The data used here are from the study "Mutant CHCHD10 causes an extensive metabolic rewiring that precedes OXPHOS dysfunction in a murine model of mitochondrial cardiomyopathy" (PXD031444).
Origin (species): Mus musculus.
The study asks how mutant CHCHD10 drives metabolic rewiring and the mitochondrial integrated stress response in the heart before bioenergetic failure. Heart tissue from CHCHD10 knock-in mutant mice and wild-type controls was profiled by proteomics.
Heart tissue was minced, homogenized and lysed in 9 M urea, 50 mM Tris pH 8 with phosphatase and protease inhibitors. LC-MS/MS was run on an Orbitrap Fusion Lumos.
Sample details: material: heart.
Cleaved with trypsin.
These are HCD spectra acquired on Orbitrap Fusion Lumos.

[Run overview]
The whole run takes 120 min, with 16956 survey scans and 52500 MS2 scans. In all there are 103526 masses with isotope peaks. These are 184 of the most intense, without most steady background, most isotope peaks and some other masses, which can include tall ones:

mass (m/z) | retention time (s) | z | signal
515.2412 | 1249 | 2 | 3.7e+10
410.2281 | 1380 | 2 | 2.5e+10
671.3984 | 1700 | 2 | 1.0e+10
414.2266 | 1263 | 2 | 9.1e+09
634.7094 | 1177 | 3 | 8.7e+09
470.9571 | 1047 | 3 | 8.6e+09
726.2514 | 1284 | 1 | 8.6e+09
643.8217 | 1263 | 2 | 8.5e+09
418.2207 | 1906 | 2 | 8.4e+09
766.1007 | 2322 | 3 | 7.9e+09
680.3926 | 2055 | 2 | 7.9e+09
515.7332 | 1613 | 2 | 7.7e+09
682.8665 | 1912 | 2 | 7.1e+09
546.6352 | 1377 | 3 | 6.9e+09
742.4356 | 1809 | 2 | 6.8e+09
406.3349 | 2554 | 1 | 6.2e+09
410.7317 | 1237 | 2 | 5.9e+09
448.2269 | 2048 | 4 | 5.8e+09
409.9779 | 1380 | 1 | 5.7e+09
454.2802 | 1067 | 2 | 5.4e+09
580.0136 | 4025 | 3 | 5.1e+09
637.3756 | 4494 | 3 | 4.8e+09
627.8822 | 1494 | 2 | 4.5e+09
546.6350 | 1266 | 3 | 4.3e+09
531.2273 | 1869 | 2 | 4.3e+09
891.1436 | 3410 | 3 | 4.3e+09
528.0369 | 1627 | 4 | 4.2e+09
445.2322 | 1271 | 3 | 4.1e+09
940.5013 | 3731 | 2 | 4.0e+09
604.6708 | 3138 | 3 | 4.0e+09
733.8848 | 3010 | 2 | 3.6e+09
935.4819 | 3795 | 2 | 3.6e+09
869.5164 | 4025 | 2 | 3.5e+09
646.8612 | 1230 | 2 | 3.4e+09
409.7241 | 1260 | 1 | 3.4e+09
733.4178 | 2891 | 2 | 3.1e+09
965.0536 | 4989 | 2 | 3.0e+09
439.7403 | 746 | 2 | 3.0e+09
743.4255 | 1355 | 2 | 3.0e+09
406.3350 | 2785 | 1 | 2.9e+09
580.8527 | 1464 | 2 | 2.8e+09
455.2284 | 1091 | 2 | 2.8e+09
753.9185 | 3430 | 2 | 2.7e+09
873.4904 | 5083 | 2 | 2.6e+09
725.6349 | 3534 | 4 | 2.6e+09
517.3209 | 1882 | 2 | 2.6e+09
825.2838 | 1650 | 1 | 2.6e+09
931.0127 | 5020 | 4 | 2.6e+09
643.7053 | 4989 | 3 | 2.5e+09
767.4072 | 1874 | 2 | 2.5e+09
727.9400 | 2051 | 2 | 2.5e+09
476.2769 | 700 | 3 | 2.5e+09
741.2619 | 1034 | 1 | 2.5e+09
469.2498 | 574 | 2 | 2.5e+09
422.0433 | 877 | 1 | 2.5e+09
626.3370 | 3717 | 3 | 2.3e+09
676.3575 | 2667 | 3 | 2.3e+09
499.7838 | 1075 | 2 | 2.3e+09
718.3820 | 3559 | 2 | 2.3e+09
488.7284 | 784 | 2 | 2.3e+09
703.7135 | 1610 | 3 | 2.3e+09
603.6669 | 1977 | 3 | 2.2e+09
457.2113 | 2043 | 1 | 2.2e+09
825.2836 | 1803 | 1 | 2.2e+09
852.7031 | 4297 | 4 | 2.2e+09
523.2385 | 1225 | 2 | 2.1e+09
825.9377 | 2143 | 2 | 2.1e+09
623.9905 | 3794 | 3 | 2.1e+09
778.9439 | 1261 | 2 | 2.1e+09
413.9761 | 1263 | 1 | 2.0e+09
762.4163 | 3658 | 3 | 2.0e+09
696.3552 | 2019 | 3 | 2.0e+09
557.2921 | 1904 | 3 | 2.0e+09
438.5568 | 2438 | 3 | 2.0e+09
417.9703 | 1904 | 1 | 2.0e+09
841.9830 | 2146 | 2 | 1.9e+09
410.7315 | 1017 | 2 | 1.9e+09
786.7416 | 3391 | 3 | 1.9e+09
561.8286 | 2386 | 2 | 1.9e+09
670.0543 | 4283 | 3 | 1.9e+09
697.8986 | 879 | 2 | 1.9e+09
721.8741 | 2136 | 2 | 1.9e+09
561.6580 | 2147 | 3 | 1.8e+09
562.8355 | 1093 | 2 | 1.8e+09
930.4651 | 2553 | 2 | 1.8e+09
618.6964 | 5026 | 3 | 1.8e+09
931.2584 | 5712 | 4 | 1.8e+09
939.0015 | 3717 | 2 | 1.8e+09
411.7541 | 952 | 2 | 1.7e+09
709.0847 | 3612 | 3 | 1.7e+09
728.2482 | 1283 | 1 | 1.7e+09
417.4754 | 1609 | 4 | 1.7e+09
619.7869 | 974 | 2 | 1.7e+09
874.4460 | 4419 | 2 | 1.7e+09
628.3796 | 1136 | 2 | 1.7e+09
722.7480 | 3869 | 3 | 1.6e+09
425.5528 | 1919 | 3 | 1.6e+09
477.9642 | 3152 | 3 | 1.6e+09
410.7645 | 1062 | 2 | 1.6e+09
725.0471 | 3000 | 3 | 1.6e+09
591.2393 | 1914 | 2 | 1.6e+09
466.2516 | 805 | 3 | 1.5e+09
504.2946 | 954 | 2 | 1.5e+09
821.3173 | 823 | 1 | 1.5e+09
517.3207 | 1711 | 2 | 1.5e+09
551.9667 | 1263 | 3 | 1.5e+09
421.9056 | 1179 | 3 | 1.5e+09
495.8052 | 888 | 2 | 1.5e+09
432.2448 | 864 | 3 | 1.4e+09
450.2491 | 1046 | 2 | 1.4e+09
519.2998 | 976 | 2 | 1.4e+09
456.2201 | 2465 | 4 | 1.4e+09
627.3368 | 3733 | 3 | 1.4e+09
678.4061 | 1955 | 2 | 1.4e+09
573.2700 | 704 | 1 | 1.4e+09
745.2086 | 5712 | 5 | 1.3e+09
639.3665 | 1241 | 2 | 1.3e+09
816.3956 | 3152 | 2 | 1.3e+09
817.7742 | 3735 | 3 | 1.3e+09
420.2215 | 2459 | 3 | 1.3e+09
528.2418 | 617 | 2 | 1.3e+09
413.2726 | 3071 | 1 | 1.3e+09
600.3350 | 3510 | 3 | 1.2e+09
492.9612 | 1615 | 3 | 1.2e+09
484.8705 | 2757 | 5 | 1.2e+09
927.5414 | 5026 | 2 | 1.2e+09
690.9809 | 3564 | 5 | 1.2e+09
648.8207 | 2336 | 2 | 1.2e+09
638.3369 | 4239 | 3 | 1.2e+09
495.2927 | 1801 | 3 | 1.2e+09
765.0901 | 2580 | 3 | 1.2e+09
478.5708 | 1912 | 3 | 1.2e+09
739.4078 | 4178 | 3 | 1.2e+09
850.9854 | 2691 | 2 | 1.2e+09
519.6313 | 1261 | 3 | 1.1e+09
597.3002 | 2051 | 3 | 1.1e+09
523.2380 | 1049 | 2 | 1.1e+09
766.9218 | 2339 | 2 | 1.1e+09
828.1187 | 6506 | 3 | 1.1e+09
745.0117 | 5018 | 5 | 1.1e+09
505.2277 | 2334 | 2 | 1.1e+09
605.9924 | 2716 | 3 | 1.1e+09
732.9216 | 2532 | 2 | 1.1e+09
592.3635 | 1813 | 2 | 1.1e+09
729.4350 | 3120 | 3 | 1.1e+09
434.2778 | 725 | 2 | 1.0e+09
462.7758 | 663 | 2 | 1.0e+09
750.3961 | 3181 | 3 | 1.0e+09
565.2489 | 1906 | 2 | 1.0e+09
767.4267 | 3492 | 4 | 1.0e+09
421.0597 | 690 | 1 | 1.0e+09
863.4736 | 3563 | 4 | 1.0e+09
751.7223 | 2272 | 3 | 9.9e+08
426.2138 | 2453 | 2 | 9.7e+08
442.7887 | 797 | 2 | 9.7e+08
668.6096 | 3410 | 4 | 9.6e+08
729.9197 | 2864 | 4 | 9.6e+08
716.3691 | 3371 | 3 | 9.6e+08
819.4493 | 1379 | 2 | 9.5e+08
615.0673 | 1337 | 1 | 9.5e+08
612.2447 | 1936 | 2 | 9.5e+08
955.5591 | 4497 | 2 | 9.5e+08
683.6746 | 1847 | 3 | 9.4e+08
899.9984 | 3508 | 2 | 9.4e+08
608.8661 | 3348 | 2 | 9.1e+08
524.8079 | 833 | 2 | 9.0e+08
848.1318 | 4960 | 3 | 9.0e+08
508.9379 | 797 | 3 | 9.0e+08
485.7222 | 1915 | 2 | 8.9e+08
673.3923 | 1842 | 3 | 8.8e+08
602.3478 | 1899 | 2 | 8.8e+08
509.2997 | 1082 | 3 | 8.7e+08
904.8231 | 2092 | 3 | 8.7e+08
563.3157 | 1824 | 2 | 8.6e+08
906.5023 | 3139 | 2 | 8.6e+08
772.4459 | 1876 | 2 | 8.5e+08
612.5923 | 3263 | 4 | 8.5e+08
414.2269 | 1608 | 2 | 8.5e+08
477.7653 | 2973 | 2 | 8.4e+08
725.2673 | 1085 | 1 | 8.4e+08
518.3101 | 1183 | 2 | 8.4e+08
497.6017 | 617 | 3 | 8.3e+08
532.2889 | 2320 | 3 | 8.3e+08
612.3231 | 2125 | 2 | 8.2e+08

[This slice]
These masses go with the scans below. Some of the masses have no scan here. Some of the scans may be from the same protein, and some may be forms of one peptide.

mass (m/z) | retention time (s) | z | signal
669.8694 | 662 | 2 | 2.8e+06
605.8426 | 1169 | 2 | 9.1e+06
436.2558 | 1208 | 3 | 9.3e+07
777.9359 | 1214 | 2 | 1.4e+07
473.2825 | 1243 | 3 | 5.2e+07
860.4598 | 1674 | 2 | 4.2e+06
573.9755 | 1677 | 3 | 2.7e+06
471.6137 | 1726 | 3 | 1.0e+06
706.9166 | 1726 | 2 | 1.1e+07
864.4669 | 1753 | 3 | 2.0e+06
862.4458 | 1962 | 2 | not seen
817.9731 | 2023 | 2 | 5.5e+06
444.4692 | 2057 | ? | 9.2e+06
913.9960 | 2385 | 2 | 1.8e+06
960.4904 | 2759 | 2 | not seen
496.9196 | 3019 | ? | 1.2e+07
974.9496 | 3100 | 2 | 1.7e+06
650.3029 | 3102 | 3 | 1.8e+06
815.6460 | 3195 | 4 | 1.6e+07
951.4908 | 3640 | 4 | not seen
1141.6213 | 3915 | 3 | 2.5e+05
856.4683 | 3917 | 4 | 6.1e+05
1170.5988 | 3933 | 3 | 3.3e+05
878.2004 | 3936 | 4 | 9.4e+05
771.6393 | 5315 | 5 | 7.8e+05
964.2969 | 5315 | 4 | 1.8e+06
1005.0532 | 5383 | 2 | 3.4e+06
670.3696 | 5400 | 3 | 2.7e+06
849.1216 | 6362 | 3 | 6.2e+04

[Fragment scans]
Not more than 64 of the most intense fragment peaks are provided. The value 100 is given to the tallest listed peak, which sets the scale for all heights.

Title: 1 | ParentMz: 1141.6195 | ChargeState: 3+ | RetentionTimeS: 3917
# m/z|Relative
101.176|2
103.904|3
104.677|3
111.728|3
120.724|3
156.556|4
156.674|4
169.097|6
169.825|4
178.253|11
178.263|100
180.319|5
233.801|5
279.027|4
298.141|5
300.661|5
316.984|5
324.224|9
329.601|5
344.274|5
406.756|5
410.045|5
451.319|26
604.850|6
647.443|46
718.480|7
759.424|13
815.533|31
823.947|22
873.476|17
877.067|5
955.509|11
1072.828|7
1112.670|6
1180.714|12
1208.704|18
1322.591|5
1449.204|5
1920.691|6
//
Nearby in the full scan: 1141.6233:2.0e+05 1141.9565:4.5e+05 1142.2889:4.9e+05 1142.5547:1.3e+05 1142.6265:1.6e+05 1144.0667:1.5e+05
What each peak is:
  647.443 y_3
  815.533 y_5
  451.319 y_1
  823.947 b_14^2
  1208.704 b_10
  873.476 b_15^2
  759.424 b_13^2
  1180.714 a_10
  324.224 y_3^2
  718.480 y_4
  1112.670 y_8
  604.850 b_10^2
  169.097 internal PA
  298.141 internal PAE
Candidate: [TMTpro]-GPARPSLPGAPPDEVYLSDSPAEPAPVK[TMTpro]
How sure: strong

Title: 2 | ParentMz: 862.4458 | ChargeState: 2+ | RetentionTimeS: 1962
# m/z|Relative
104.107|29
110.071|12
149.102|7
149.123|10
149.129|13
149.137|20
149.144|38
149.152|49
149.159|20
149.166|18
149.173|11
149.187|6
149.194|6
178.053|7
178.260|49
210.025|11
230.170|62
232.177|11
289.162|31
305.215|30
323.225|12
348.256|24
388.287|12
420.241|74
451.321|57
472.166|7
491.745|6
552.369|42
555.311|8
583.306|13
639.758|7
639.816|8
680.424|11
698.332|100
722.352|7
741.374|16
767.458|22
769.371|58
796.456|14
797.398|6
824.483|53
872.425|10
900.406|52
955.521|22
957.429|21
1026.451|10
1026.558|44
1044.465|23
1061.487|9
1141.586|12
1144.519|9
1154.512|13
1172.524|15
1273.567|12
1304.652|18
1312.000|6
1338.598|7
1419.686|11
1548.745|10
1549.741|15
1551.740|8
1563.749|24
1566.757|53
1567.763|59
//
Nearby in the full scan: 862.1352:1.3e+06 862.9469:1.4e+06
What each peak is:
  698.332 b_3
  420.241 b_1
  769.371 b_4
  451.321 y_1
  824.483 y_5
  900.406 b_5
  1026.558 y_7
  552.369 y_2
  305.215 intact tag
  1044.465 b_7
  767.458 y_4
  955.521 y_6
  957.429 b_6
  1304.652 y_9
  741.374 a_4
  1172.524 b_8
  1154.512 b_8-H2O
  583.306 b_2
  1141.586 y_8
  1273.567 b_9
  680.424 y_3
  1026.451 b_7-H2O
  555.311 a_2
Candidate: [TMTpro]-DYDAMGSQTK[TMTpro]
How sure: very strong

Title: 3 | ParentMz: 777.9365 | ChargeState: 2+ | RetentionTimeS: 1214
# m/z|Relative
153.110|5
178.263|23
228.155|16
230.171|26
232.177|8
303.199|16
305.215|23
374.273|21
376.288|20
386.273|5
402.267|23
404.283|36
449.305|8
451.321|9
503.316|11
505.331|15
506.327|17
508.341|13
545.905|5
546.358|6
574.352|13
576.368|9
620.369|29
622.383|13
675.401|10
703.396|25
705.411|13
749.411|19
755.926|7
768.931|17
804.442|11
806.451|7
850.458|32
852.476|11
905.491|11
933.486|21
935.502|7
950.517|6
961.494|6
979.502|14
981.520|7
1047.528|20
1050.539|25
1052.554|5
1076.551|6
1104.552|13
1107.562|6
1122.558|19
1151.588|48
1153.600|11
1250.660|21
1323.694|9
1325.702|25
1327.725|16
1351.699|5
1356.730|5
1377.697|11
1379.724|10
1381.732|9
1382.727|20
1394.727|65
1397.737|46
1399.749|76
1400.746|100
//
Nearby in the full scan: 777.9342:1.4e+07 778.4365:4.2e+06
What each peak is:
  1151.588 y_8
  404.283 b_1
  305.215 intact tag
  376.288 a_1
  1047.528 b_7
  768.931 precursor-H2O^2
  1104.552 b_8
  508.341 y_2
  804.442 b_5
  451.321 y_1
  1076.551 a_8
Candidate: [TMTpro]-VADVDQDGK[TMTpro]
How sure: weak

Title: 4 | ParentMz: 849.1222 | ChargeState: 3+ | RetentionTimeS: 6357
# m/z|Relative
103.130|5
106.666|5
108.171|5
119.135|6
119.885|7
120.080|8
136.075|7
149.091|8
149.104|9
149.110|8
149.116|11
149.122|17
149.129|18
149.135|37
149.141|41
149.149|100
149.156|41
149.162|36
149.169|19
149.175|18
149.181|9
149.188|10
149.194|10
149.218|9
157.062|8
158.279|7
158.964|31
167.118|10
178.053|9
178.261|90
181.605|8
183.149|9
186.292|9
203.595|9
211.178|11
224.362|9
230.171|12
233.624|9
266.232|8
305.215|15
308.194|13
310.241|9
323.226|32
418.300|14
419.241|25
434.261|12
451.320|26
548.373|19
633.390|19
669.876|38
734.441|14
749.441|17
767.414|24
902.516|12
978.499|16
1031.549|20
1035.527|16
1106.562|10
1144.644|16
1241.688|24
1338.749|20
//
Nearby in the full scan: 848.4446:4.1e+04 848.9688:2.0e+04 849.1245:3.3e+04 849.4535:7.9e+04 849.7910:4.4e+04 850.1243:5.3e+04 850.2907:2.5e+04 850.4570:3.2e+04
What each peak is:
  669.876 y_12^2
  419.241 y_3
  1241.688 y_11
  1338.749 y_12
  1031.549 y_9
  633.390 b_3
  1035.527 b_7
  1144.644 y_10
  978.499 b_6
  305.215 intact tag
  418.300 b_1
  734.441 b_4
  902.516 y_8
  1106.562 b_8
  120.080 Imm-F
Candidate: [TMTpro]-LSQTDEGATPPIEAALLDFPR
How sure: very strong

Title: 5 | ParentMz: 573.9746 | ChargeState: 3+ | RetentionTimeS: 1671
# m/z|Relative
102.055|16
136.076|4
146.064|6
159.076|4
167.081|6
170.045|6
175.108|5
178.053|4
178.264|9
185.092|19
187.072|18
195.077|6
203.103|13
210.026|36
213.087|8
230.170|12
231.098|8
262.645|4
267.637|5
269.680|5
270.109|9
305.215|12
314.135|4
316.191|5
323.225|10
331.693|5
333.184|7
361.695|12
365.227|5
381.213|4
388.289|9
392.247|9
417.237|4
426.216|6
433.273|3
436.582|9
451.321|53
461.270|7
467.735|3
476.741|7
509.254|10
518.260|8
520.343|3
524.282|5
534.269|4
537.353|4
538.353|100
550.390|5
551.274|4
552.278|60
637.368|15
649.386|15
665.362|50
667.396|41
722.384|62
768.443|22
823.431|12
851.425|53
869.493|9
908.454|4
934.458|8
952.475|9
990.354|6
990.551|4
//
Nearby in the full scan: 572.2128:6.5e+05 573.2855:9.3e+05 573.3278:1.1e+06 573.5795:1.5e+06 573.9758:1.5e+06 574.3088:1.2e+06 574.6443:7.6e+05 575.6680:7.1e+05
What each peak is:
  538.353 y_2
  722.384 b_4
  552.278 b_2
  851.425 b_5
  451.321 y_1
  665.362 b_3
  667.396 y_3
  768.443 y_4
  185.092 internal TT-H2O
  187.072 internal GE
  102.055 Imm-E
  637.368 a_3
  649.386 y_3-H2O
  203.103 internal TT
  823.431 a_5
  305.215 intact tag
  869.493 y_5
  952.475 b_6
  392.247 b_1
  231.098 internal ET
  213.087 internal ET-H2O
  934.458 b_6-H2O
  269.680 y_2^2
  175.108 internal TT-CO
  524.282 a_2
  534.269 b_2-H2O
  159.076 internal GE-CO
  520.343 y_2-H2O
Candidate: [TMTpro]-SC[Carbamidomethyl]LGETTESK[TMTpro]
How sure: very strong

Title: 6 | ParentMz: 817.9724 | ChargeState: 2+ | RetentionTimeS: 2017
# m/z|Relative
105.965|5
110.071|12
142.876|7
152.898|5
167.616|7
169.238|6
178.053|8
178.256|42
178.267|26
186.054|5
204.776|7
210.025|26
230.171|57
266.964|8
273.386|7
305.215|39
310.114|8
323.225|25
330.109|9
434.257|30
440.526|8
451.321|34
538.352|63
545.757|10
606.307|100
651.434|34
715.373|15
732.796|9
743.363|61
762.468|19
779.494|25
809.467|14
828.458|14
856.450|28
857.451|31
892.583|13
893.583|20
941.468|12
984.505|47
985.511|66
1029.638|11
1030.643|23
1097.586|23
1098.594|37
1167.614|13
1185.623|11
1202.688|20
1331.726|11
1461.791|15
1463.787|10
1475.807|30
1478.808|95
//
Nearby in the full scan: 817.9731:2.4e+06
What each peak is:
  606.307 b_3
  538.352 y_2
  743.363 b_4
  984.505 b_6
  305.215 intact tag
  651.434 y_3
  451.321 y_1
  857.451 b_5 isotope
  434.257 b_1
  856.450 b_5
  779.494 y_4
  1097.586 b_7
  762.468 y_4-NH3
  715.373 a_4
  828.458 a_5
  809.467 precursor-NH3^2
  892.583 y_5
  110.071 Imm-H
  1029.638 y_6
  310.114 internal GDH
Candidate: [TMTpro]-EGDHLQISK[TMTpro]
How sure: very strong

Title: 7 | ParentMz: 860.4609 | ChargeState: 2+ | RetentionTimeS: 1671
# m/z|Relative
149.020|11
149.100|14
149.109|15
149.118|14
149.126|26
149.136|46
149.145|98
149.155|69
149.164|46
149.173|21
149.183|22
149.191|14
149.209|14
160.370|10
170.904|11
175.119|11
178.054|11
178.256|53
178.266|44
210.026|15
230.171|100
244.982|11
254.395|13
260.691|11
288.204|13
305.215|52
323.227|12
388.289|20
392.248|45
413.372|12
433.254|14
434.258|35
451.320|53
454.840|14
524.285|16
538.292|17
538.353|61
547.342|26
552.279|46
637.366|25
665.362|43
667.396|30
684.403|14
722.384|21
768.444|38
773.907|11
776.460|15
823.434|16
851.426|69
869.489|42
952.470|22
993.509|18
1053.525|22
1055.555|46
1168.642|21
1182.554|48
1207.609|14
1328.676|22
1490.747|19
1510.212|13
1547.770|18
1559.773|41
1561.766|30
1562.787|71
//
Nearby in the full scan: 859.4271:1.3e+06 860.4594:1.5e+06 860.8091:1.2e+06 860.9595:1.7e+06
The same neutral mass as scan 5, at another charge and at about the same time. Shared peaks include that scan's b_4, b_5, b_6, y_1, y_2, y_3, y_4 and y_5.
What each peak is:
  851.426 b_5
  538.353 y_2
  451.320 y_1
  305.215 intact tag
  1182.554 b_8
  1055.555 y_7
  552.279 b_2
  392.248 b_1
  665.362 b_3
  869.489 y_5
  768.444 y_4
  667.396 y_3
  637.366 a_3
  1328.676 y_9
  1053.525 b_7
  952.470 b_6
  1168.642 y_8
  722.384 b_4
  524.285 a_2
  823.434 a_5
Candidate: [TMTpro]-SC[Carbamidomethyl]LGETTESK[TMTpro]
How sure: very strong

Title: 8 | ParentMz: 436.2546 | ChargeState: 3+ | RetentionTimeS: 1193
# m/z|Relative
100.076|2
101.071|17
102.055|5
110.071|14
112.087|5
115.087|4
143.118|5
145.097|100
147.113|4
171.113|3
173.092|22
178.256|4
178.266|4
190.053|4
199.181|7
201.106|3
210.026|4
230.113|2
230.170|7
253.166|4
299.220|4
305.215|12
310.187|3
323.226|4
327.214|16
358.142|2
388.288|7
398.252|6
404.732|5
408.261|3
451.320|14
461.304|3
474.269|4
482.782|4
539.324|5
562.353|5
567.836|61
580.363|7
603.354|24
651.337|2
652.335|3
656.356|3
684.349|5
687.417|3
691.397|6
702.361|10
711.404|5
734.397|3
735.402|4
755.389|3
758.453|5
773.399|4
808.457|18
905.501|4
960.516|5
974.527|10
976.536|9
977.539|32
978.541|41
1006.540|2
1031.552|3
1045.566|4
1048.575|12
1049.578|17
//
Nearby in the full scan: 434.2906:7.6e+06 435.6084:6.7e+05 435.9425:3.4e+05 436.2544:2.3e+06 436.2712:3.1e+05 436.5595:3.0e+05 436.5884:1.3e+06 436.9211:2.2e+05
What each peak is:
  145.097 a_2
  567.836 y_7^2
  603.354 y_8^2
  173.092 b_2
  808.457 y_4
  327.214 internal GLR
  451.320 y_1
  305.215 intact tag
  580.363 y_2
  398.252 internal AGLR
  143.118 internal GL-CO
  404.732 y_4^2
  539.324 y_6^2
  562.353 y_2-H2O
  112.087 Imm-R-NH3
  102.055 Imm-E
  711.404 y_3
  482.782 y_5^2
  474.269 y_5-NH3^2
  171.113 internal GL
  358.142 internal PME
  230.113 b_3
Candidate: TAGLRPMEK[TMTpro]
How sure: very strong

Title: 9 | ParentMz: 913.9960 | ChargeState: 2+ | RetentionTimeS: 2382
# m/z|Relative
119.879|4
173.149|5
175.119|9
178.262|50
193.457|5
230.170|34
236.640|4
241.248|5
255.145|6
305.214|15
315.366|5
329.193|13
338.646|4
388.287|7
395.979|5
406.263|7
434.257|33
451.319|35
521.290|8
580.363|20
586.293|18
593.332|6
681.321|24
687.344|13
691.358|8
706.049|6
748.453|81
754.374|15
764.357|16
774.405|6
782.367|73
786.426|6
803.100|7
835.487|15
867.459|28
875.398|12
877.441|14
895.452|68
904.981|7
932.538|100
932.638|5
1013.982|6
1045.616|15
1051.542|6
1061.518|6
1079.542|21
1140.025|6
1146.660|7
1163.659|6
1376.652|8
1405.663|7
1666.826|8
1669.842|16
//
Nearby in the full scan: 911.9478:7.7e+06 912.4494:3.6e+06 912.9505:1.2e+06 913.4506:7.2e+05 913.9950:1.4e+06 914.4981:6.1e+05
What each peak is:
  932.538 y_6
  748.453 y_4
  782.367 b_4
  895.452 b_5
  451.319 y_1
  434.257 b_1
  867.459 a_5
  681.321 b_3
  1079.542 b_7
  580.363 y_2
  764.357 b_4-H2O
  1045.616 y_7
  754.374 a_4
  835.487 y_5
  305.214 intact tag
  877.441 b_5-H2O
  521.290 b_2
  406.263 a_1
  904.981 precursor-H2O^2
  1146.660 y_8
  1061.518 b_7-H2O
  1051.542 a_7
Candidate: [TMTpro]-ESC[Carbamidomethyl]TLPSPAEK[TMTpro]
How sure: very strong

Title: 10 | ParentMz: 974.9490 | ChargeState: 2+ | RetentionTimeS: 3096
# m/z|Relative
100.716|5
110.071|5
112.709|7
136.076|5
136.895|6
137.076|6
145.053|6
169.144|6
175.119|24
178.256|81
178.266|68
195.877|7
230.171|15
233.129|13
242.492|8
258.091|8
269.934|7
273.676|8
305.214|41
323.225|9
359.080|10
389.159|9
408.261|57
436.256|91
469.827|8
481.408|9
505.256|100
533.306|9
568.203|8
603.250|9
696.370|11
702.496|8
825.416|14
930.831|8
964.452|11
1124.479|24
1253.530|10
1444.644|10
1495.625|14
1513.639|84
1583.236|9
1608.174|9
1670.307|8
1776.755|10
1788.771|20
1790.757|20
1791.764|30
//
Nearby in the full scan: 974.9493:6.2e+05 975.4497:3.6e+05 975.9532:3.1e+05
What each peak is:
  505.256 y_4
  436.256 b_1
  1513.639 y_13
  408.261 a_1
  305.214 intact tag
  175.119 y_1
  1124.479 y_10
  825.416 b_4
  1495.625 y_13-H2O
  964.452 y_9
  696.370 b_3
  1444.644 b_10
  1253.530 y_11
  389.159 y_3-NH3
  533.306 b_2
  603.250 y_5-NH3
  136.076 Imm-Y
Candidate: [TMTpro]-MPYEC[Carbamidomethyl]GSSLDVC[Carbamidomethyl]AR
How sure: very strong

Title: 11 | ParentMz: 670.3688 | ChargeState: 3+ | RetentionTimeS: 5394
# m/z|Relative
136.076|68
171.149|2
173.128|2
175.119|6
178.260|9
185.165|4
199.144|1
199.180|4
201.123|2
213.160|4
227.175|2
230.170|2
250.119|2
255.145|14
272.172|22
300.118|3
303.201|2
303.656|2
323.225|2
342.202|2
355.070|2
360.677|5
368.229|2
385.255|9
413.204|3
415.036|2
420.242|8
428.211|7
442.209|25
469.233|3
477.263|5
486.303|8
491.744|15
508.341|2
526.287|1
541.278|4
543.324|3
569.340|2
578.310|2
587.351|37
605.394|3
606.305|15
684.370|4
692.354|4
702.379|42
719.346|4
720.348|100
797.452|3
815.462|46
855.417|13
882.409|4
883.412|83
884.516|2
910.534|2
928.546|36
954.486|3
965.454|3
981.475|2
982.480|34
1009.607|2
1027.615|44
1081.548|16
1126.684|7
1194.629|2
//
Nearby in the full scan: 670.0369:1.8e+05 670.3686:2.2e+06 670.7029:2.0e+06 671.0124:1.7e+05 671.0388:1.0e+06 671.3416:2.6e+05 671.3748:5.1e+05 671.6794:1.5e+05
What each peak is:
  720.348 b_4
  883.412 b_5
  136.076 Imm-Y
  815.462 y_7
  1027.615 y_9
  702.379 y_6
  587.351 y_5
  928.546 y_8
  982.480 b_6
  272.172 y_2
  1081.548 b_7
  606.305 b_3
  255.145 y_2-NH3
  855.417 a_5
  385.255 y_3
  486.303 y_4
  420.242 b_1
  1126.684 y_10
  175.119 y_1
  477.263 b_2
  684.370 y_6-H2O
  199.180 internal LL-CO
  185.165 internal VL-CO
  692.354 a_4
  213.160 internal VL
  954.486 a_6
  797.452 y_7-H2O
  965.454 b_6-NH3
  1009.607 y_9-H2O
  171.149 internal VV-CO
  569.340 y_5-H2O
  1194.629 b_8
  227.175 internal LL
  342.202 internal LLD
  910.534 y_8-H2O
  578.310 a_3
  368.229 y_3-NH3
  199.144 internal VV
Candidate: [TMTpro]-DGENYVVLLDTTLPR
How sure: very strong

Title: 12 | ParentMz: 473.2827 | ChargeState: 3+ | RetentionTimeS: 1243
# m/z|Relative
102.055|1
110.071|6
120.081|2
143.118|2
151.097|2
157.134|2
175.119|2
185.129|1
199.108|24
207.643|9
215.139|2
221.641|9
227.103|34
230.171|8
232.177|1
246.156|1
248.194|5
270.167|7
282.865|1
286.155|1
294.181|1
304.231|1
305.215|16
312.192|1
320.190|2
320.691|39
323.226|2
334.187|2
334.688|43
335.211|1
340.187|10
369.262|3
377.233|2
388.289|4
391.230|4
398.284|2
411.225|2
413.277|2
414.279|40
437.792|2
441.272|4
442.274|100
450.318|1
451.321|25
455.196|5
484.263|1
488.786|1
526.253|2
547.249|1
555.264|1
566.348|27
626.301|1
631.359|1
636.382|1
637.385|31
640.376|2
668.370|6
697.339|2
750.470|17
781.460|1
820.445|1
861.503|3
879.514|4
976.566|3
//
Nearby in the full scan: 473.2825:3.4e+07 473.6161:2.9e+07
What each peak is:
  442.274 b_1
  334.688 b_3^2
  414.279 a_1
  227.103 internal PE
  637.385 y_3
  566.348 y_2
  451.321 y_1
  199.108 internal PE-CO
  750.470 y_4
  305.215 intact tag
  340.187 internal PEL
  221.641 b_1^2
  270.167 b_2^2
  110.071 Imm-H
  668.370 b_3
  391.230 b_4^2
  879.514 y_5
  976.566 y_6
  861.503 y_5-H2O
  526.253 internal PELAD
  411.225 internal PELA
  157.134 internal LA-CO
  640.376 a_3
  488.786 y_6^2
  484.263 b_6^2
  102.055 Imm-E
  185.129 internal LA
  781.460 b_4
Candidate: [TMTpro]-HPELADK[TMTpro]
How sure: very strong

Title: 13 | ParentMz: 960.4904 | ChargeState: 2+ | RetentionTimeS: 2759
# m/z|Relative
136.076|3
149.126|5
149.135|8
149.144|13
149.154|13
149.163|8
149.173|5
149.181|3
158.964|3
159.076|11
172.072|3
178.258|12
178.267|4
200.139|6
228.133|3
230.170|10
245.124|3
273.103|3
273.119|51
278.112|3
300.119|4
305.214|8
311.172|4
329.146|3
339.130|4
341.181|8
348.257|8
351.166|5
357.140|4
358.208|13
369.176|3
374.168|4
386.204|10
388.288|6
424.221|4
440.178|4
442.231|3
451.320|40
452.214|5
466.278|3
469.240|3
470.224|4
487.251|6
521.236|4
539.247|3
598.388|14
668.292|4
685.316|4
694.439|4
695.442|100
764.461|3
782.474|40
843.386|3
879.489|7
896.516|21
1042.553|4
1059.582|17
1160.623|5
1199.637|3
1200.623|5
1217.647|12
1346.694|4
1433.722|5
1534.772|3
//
What each peak is:
  695.442 y_3
  273.119 b_3
  451.320 y_1
  782.474 y_4
  896.516 y_5
  1059.582 y_6
  598.388 y_2
  358.208 a_4
  1217.647 y_8
  159.076 b_2
  386.204 b_4
  305.214 intact tag
  879.489 y_5-NH3
  200.139 internal NI-CO
  487.251 b_5
  1160.623 y_7
  1433.722 y_10
  1200.623 y_8-NH3
  1346.694 y_9
  685.316 b_7-H2O
  470.224 b_5-NH3
  1042.553 y_6-NH3
  228.133 internal NI
  136.076 Imm-Y
  369.176 b_4-NH3
  245.124 a_3
  1199.637 y_8-H2O
  1534.772 y_11
  278.112 internal YN
  843.386 b_9-H2O
  469.240 b_5-H2O
  172.072 internal GN
  764.461 y_4-H2O
Candidate: TGNITSEGTYNSPFK[TMTpro]
How sure: very strong

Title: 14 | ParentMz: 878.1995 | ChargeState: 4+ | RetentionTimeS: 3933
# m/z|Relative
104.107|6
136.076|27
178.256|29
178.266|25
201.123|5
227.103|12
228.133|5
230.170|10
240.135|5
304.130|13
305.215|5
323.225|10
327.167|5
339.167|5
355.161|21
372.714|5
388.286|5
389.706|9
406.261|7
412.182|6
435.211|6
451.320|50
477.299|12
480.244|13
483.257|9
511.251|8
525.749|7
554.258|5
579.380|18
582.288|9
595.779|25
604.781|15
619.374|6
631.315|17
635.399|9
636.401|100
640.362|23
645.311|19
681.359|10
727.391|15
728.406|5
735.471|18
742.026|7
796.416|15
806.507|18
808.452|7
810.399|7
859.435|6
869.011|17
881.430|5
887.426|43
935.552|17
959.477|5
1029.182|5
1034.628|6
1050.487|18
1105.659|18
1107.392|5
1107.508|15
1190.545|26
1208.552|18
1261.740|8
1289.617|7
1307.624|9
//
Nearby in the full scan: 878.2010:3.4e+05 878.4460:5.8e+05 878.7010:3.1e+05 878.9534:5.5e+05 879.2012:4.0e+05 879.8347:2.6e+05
What each peak is:
  636.401 y_3
  451.320 y_1
  887.426 b_5
  136.076 Imm-Y
  1190.545 b_8-H2O
  640.362 b_3
  355.161 internal PEQ
  806.507 y_5
  1105.659 y_8
  579.380 y_2
  735.471 y_4
  1050.487 b_6
  1208.552 b_8
  935.552 y_6
  1107.508 b_7
  727.391 b_4
  227.103 internal EP
  477.299 b_2
  582.288 internal PEQGVA
  1307.624 b_9
  1261.740 y_10
  511.251 internal PEQGV
  1289.617 b_9-H2O
  808.452 y_13^2
  406.261 b_1
  619.374 y_3-NH3
  1034.628 y_7
  859.435 a_5
  412.182 internal PEQG
  305.215 intact tag
  201.123 internal TV
  228.133 internal LN
Candidate: [TMTpro]-TAYSC[Carbamidomethyl]YGTVSSLNGEPEQGVAVEAVGQK[TMTpro]
How sure: very strong

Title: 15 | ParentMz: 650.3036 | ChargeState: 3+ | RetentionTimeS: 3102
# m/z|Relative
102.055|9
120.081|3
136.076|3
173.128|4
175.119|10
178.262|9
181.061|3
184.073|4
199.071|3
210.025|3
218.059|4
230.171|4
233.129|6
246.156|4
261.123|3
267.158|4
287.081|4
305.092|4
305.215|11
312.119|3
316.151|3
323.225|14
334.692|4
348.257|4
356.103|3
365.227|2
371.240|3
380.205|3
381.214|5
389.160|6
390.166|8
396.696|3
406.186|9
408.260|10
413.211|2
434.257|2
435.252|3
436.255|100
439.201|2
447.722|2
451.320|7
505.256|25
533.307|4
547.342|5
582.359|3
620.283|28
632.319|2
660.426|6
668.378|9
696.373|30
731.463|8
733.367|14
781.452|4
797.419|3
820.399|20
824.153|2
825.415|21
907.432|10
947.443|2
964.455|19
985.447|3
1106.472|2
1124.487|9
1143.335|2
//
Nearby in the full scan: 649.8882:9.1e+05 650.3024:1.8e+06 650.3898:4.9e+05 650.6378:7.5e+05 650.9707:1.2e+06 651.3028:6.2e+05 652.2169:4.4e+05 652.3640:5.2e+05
Same neutral mass as scan 10, in a different charge state and at about the same time. Recurring here: scan 10's b_1, b_2, b_3, b_4, y_1, y_4, y_9 and y_10.
What each peak is:
  436.255 b_1
  696.373 b_3
  620.283 y_5
  505.256 y_4
  825.415 b_4
  820.399 y_7
  964.455 y_9
  733.367 y_6
  305.215 intact tag
  408.260 a_1
  175.119 y_1
  907.432 y_8
  102.055 Imm-E
  1124.487 y_10
  668.378 a_3
  406.186 y_3
  390.166 internal PYE
  389.160 y_3-NH3
  233.129 internal PY-CO
  305.092 internal C[Carbamidomethyl]GS
  246.156 y_2
  287.081 internal C[Carbamidomethyl]GS-H2O
  218.059 internal C[Carbamidomethyl]G
  533.307 b_2
  261.123 internal PY
  797.419 a_4
  136.076 Imm-Y
  985.447 b_5
  316.151 internal SLD
  1106.472 y_10-H2O
Candidate: [TMTpro]-MPYEC[Carbamidomethyl]GSSLDVC[Carbamidomethyl]AR
How sure: very strong

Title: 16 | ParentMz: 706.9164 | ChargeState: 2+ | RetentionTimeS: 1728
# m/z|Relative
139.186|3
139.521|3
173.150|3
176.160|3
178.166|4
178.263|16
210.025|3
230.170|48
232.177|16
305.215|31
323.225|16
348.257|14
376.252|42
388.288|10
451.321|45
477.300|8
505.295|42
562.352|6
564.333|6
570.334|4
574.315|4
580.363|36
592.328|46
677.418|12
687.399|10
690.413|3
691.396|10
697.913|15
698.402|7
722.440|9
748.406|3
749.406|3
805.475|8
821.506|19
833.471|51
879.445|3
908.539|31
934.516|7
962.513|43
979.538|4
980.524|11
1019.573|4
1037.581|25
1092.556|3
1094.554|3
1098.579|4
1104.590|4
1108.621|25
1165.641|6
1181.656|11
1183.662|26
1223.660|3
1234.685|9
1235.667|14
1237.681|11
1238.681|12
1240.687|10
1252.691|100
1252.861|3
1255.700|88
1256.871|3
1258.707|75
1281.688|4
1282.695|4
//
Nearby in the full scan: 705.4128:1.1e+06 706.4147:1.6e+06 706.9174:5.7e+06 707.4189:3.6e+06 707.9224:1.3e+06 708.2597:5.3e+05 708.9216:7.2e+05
What each peak is:
  833.471 b_5
  592.328 b_3
  451.321 y_1
  962.513 b_6
  505.295 b_2
  376.252 b_1
  580.363 y_2
  908.539 y_5
  305.215 intact tag
  1037.581 y_6
  821.506 y_4
  697.913 precursor-H2O^2
  348.257 a_1
  687.399 b_4-H2O
  691.396 y_3-NH3
  805.475 a_5
  477.300 a_2
  934.516 a_6
  698.402 precursor-NH3^2
  562.352 y_2-H2O
  564.333 a_3
  1019.573 y_6-H2O
  574.315 b_3-H2O
  690.413 y_3-H2O
Candidate: [TMTpro]-AESLQEK[TMTpro]
How sure: very strong

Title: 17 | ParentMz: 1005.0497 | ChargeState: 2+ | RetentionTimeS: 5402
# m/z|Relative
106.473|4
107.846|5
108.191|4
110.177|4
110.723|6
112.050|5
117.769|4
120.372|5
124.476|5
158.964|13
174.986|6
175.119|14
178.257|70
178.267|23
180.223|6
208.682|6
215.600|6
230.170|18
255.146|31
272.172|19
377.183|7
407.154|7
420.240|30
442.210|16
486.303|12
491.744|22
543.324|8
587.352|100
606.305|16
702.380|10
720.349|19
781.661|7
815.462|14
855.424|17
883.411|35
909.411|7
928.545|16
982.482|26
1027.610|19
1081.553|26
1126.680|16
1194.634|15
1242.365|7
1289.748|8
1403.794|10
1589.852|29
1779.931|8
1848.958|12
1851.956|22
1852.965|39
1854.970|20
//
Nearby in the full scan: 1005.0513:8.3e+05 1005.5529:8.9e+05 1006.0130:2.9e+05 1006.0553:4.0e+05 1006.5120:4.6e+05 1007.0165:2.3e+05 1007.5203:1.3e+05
The same neutral mass as scan 11, at another charge and at about the same time. Shared peaks include that scan's y_2, y_4, y_5, y_6, y_7, y_8, y_9 and y_10.
What each peak is:
  587.352 y_5
  883.411 b_5
  255.146 y_2-NH3
  420.240 b_1
  1589.852 y_14
  982.482 b_6
  1081.553 b_7
  1027.610 y_9
  272.172 y_2
  720.349 b_4
  1126.680 y_10
  928.545 y_8
  606.305 b_3
  1194.634 b_8
  175.119 y_1
  815.462 y_7
  486.303 y_4
  1403.794 y_12
  702.380 y_6
  1289.748 y_11
  407.154 internal ENY
  377.183 internal NYV
Candidate: [TMTpro]-DGENYVVLLDTTLPR
How sure: very strong

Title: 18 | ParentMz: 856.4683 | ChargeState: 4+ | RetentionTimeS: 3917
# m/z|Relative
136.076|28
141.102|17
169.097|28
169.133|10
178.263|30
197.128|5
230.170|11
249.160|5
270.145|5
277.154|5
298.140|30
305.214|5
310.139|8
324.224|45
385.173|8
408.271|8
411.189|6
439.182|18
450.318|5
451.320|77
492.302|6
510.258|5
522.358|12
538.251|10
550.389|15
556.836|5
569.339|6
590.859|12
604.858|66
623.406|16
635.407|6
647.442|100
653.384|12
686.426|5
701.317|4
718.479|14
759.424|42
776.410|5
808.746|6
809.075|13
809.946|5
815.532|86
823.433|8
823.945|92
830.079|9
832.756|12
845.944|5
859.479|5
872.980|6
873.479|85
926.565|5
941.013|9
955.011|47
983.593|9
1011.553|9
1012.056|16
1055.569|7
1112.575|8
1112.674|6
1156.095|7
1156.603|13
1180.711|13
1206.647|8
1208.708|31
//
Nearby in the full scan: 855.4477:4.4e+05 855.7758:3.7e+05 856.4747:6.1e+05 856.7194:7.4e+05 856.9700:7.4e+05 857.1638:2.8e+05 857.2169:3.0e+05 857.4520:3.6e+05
Same neutral mass as scan 1, in a different charge state and at about the same time. Recurring here: scan 1's b_14^2, b_15^2, y_1, y_3, y_3^2, y_4, y_5 and y_8.
What each peak is:
  647.442 y_3
  823.945 b_14^2
  815.532 y_5
  873.479 b_15^2
  451.320 y_1
  604.858 b_10^2
  955.011 b_16^2
  324.224 y_3^2
  759.424 b_13^2
  1208.708 b_10
  298.140 internal PAE
  136.076 Imm-Y
  169.097 internal PA
  439.182 internal PPDE
  141.102 internal PA-CO
  1012.056 b_17^2 isotope
  550.389 y_2
  718.479 y_4
  1180.711 a_10
  1156.603 b_20^2 isotope
  653.384 b_11^2
  538.251 internal PPDEV
  169.133 internal PV-CO
  1011.553 b_17^2
  983.593 b_7
  1112.575 b_19^2
  408.271 y_5^2
  310.139 internal PPD
  385.173 internal SPAE
  1156.095 b_20^2
  1112.674 y_8
  492.302 b_7^2
  569.339 b_9^2
  556.836 y_8^2
  926.565 y_6-H2O
  305.214 intact tag
  277.154 internal YL
  686.426 b_4
  197.128 internal PV
  249.160 internal YL-CO
  701.317 internal PPDEVY
Candidate: [TMTpro]-GPARPSLPGAPPDEVYLSDSPAEPAPVK[TMTpro]
How sure: very strong

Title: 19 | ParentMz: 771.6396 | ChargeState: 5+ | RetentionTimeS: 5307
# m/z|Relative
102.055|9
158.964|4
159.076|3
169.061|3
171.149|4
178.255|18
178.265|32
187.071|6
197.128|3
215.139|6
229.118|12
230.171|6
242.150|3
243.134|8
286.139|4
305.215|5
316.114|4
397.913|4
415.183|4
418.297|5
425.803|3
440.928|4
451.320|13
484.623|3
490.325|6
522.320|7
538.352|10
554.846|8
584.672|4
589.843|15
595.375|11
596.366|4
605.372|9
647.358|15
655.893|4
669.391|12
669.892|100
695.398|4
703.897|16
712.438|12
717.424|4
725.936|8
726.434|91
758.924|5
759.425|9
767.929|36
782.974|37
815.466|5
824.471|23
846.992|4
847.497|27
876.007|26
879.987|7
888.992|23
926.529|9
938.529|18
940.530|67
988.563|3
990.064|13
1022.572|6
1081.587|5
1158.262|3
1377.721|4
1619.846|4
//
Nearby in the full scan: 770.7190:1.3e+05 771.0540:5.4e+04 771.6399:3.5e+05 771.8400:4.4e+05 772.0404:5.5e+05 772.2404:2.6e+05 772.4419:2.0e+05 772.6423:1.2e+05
What each peak is:
  669.892 b_6^2
  726.434 b_7^2
  940.530 b_11^2
  782.974 b_8^2
  767.929 y_12^2
  847.497 b_9^2
  876.007 b_10^2
  824.471 y_13^2
  888.992 y_14^2
  938.529 y_15^2
  703.897 y_11^2
  647.358 y_10^2
  589.843 y_9^2
  451.320 y_1
  990.064 b_12^2
  229.118 internal EV
  595.375 y_3
  538.352 y_2
  605.372 b_5^2
  102.055 Imm-E
  759.425 y_12-H2O^2 isotope
  554.846 b_4^2
  243.134 internal EI
  879.987 y_14-H2O^2
  1022.572 y_8
  187.071 internal EG
  490.325 b_3^2
  215.139 internal EI-CO
  418.297 b_1
  758.924 y_12-H2O^2
  305.215 intact tag
  815.466 y_13-H2O^2
  286.139 internal GEV
  596.366 b_5-H2O^2
  415.183 internal EGEV
  717.424 b_7-H2O^2
  316.114 internal EGE
  425.803 b_2^2
  169.061 internal EG-H2O
  242.150 internal IQ
  159.076 internal TG
Candidate: [TMTpro]-IK[TMTpro]EETEIIEGEVVEIQIDRPATGTGSK[TMTpro]
How sure: very strong

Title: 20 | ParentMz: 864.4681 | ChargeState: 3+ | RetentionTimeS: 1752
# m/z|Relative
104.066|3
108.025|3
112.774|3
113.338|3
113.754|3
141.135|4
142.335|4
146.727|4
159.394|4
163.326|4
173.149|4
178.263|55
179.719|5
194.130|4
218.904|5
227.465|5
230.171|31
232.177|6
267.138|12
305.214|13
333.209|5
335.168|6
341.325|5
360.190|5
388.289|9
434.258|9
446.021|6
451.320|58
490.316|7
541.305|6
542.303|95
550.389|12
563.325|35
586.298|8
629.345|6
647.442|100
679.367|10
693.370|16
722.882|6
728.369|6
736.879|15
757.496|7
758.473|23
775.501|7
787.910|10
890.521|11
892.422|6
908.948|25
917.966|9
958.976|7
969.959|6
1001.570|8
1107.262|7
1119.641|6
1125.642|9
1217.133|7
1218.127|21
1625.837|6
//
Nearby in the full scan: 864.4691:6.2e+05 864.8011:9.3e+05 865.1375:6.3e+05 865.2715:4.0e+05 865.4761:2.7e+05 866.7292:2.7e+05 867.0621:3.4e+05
What each peak is:
  647.442 y_3
  451.320 y_1
  563.325 b_5^2
  908.948 b_11^2
  758.473 y_4-NH3
  693.370 b_7^2
  736.879 b_8^2
  305.214 intact tag
  550.389 y_2
  890.521 y_5
  434.258 b_1
  1125.642 b_5
  775.501 y_4
  1119.641 y_7
  728.369 b_8-NH3^2
Candidate: [TMTpro]-EK[TMTpro]GSDMESTQDQPVK[TMTpro]
How sure: very strong

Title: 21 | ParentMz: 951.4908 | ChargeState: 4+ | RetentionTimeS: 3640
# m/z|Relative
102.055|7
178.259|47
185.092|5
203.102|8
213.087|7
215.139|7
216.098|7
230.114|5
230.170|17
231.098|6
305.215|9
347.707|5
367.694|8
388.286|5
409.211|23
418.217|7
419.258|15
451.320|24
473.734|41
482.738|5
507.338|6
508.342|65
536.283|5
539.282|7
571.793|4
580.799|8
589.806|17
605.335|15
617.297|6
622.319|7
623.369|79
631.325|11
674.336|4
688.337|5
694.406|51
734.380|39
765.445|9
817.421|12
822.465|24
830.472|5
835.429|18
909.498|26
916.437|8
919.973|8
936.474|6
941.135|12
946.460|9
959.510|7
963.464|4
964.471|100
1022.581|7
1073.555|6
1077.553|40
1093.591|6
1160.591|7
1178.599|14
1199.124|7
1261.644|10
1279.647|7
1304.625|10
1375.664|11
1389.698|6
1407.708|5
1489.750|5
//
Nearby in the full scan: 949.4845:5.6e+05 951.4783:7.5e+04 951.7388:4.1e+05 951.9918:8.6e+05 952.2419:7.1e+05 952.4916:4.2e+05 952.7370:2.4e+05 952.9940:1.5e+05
What each peak is:
  964.471 b_5
  508.342 y_2
  1077.553 b_6
  734.380 b_3
  451.320 y_1
  835.429 b_4
  605.335 b_2
  419.258 b_1
  1178.599 b_7
  817.421 b_4-H2O
  1261.644 b_8-H2O
  305.215 intact tag
  946.460 b_5-H2O
  216.098 internal SGA
  1279.647 b_8
  1160.591 b_7-H2O
  102.055 Imm-E
  936.474 a_5
  1389.698 b_9-H2O
  830.472 internal PDGGK[TMTpro]A
  1407.708 b_9
Candidate: [TMTpro]-NWETEITTQPDGGK[TMTpro]AENC[Carbamidomethyl]AALSGAANGK[TMTpro]
How sure: strong

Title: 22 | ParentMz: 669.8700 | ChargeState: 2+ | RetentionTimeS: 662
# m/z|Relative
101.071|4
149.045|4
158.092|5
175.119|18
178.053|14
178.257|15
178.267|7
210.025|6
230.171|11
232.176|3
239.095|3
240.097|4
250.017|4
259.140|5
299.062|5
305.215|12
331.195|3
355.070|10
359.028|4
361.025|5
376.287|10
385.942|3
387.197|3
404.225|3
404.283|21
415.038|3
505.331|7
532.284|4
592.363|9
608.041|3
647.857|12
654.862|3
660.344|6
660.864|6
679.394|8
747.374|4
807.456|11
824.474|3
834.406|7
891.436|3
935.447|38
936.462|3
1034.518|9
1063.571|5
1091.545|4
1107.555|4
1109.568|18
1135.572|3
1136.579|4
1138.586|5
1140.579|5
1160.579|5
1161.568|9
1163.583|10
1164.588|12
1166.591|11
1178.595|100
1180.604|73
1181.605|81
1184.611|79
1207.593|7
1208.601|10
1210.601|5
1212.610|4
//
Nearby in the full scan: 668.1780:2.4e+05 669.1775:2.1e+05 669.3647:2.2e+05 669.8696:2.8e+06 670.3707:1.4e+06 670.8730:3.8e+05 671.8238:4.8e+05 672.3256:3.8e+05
What each peak is:
  935.447 y_8
  404.283 b_1
  175.119 y_1
  305.215 intact tag
  807.456 b_5
  376.287 a_1
  592.363 b_3
  679.394 b_4
  834.406 y_7
  505.331 b_2
  660.864 precursor-H2O^2
  660.344 y_5
  158.092 y_1-NH3
  1063.571 b_7
  259.140 y_2-NH3
  101.071 Imm-Q
  747.374 y_6
  532.284 y_4
  387.197 y_3-NH3
  404.225 y_3
Candidate: [TMTpro]-VTSSQQQTR
How sure: very strong

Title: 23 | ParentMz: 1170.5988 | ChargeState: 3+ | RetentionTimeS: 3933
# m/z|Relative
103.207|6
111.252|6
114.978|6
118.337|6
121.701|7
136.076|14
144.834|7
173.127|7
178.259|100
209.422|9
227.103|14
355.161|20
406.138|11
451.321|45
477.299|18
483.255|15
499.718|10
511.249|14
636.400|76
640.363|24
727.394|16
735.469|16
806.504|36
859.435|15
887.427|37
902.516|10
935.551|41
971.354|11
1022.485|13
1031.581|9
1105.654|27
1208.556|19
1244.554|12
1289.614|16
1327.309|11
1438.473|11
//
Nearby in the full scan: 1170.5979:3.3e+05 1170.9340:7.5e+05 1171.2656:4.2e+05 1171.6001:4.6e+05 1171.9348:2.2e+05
The same neutral mass as scan 14, in a different charge state and at about the same time. Shared peaks include that scan's b_5, b_8, y_1, y_3, y_4, y_5, y_6 and y_8.
What each peak is:
  636.400 y_3
  451.321 y_1
  935.551 y_6
  887.427 b_5
  806.504 y_5
  1105.654 y_8
  640.363 b_3
  355.161 internal PEQ
  1208.556 b_8
  477.299 b_2
  1289.614 b_9-H2O
  735.469 y_4
  727.394 b_4
  859.435 a_5
  511.249 internal PEQGV
  136.076 Imm-Y
  227.103 internal EP
Candidate: [TMTpro]-TAYSC[Carbamidomethyl]YGTVSSLNGEPEQGVAVEAVGQK[TMTpro]
How sure: strong

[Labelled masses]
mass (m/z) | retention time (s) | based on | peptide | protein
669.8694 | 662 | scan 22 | [TMTpro]-VTSSQQQTR | Pxn
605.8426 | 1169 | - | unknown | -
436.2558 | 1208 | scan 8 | TAGLRPMEK[TMTpro] | Nmt1
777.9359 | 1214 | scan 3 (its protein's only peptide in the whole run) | [TMTpro]-VADVDQDGK[TMTpro] (only a guess) | Calm4, if the peptide is right (rests on one peptide)
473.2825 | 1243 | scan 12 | [TMTpro]-HPELADK[TMTpro] | Rps10
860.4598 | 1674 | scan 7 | [TMTpro]-SC[Carbamidomethyl]LGETTESK[TMTpro] | C7
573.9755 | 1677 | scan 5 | [TMTpro]-SC[Carbamidomethyl]LGETTESK[TMTpro] | C7
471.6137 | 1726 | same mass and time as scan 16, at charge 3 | [TMTpro]-AESLQEK[TMTpro] | Synpo2l
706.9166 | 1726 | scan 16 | [TMTpro]-AESLQEK[TMTpro] | Synpo2l
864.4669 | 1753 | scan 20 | [TMTpro]-EK[TMTpro]GSDMESTQDQPVK[TMTpro] | Nmt1
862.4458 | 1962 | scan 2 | [TMTpro]-DYDAMGSQTK[TMTpro] | Ruvbl2
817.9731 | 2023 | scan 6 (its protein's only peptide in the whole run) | [TMTpro]-EGDHLQISK[TMTpro] | Ppt1 (rests on one peptide)
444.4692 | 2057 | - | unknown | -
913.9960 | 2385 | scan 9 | [TMTpro]-ESC[Carbamidomethyl]TLPSPAEK[TMTpro] | C7
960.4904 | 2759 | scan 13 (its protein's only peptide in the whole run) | TGNITSEGTYNSPFK[TMTpro] | Acox3 (rests on one peptide)
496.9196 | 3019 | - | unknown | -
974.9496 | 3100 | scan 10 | [TMTpro]-MPYEC[Carbamidomethyl]GSSLDVC[Carbamidomethyl]AR | C7
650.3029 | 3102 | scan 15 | [TMTpro]-MPYEC[Carbamidomethyl]GSSLDVC[Carbamidomethyl]AR | C7
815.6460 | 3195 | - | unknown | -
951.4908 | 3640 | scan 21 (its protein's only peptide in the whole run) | [TMTpro]-NWETEITTQPDGGK[TMTpro]AENC[Carbamidomethyl]AALSGAANGK[TMTpro] | Clec3b (rests on one peptide)
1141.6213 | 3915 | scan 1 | [TMTpro]-GPARPSLPGAPPDEVYLSDSPAEPAPVK[TMTpro] | Synpo2l
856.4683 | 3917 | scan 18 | [TMTpro]-GPARPSLPGAPPDEVYLSDSPAEPAPVK[TMTpro] | Synpo2l
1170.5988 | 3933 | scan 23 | [TMTpro]-TAYSC[Carbamidomethyl]YGTVSSLNGEPEQGVAVEAVGQK[TMTpro] | Nomo1
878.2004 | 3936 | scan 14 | [TMTpro]-TAYSC[Carbamidomethyl]YGTVSSLNGEPEQGVAVEAVGQK[TMTpro] | Nomo1
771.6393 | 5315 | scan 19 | [TMTpro]-IK[TMTpro]EETEIIEGEVVEIQIDRPATGTGSK[TMTpro] | Ruvbl2
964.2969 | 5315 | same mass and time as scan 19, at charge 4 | [TMTpro]-IK[TMTpro]EETEIIEGEVVEIQIDRPATGTGSK[TMTpro] | Ruvbl2
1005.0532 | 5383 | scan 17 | [TMTpro]-DGENYVVLLDTTLPR | Nomo1
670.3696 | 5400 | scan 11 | [TMTpro]-DGENYVVLLDTTLPR | Nomo1
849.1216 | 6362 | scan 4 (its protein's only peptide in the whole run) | [TMTpro]-LSQTDEGATPPIEAALLDFPR | Syne2 (rests on one peptide)

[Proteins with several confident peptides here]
- Scans 1, 16 and 18: 2 peptides of Synaptopodin 2-like protein (Synpo2l, Q8BWB1). These scans cover residues 158-185 and 259-265 of its 975 residues.
- Scans 2 and 19: 2 peptides of RuvB-like 2 (Ruvbl2, Q9WTM5). These scans cover residues 131-157 and 214-223 of its 463 residues.
- Scans 5, 7, 9, 10 and 15: 3 peptides of Complement component C7 (C7, D3YXF5). These scans cover residues 534-543, 718-731 and 762-772 of its 845 residues.
- Scans 8 and 20: 2 peptides of Glycylpeptide N-tetradecanoyltransferase 1 (Nmt1, O70310). These scans cover residues 66-80 and 335-343 of its 496 residues.
- Scans 11, 14, 17 and 23: 2 peptides of BOS complex subunit NOMO1 (Nomo1, Q6GQT9). These scans cover residues 951-978 and 1098-1112 of its 1214 residues.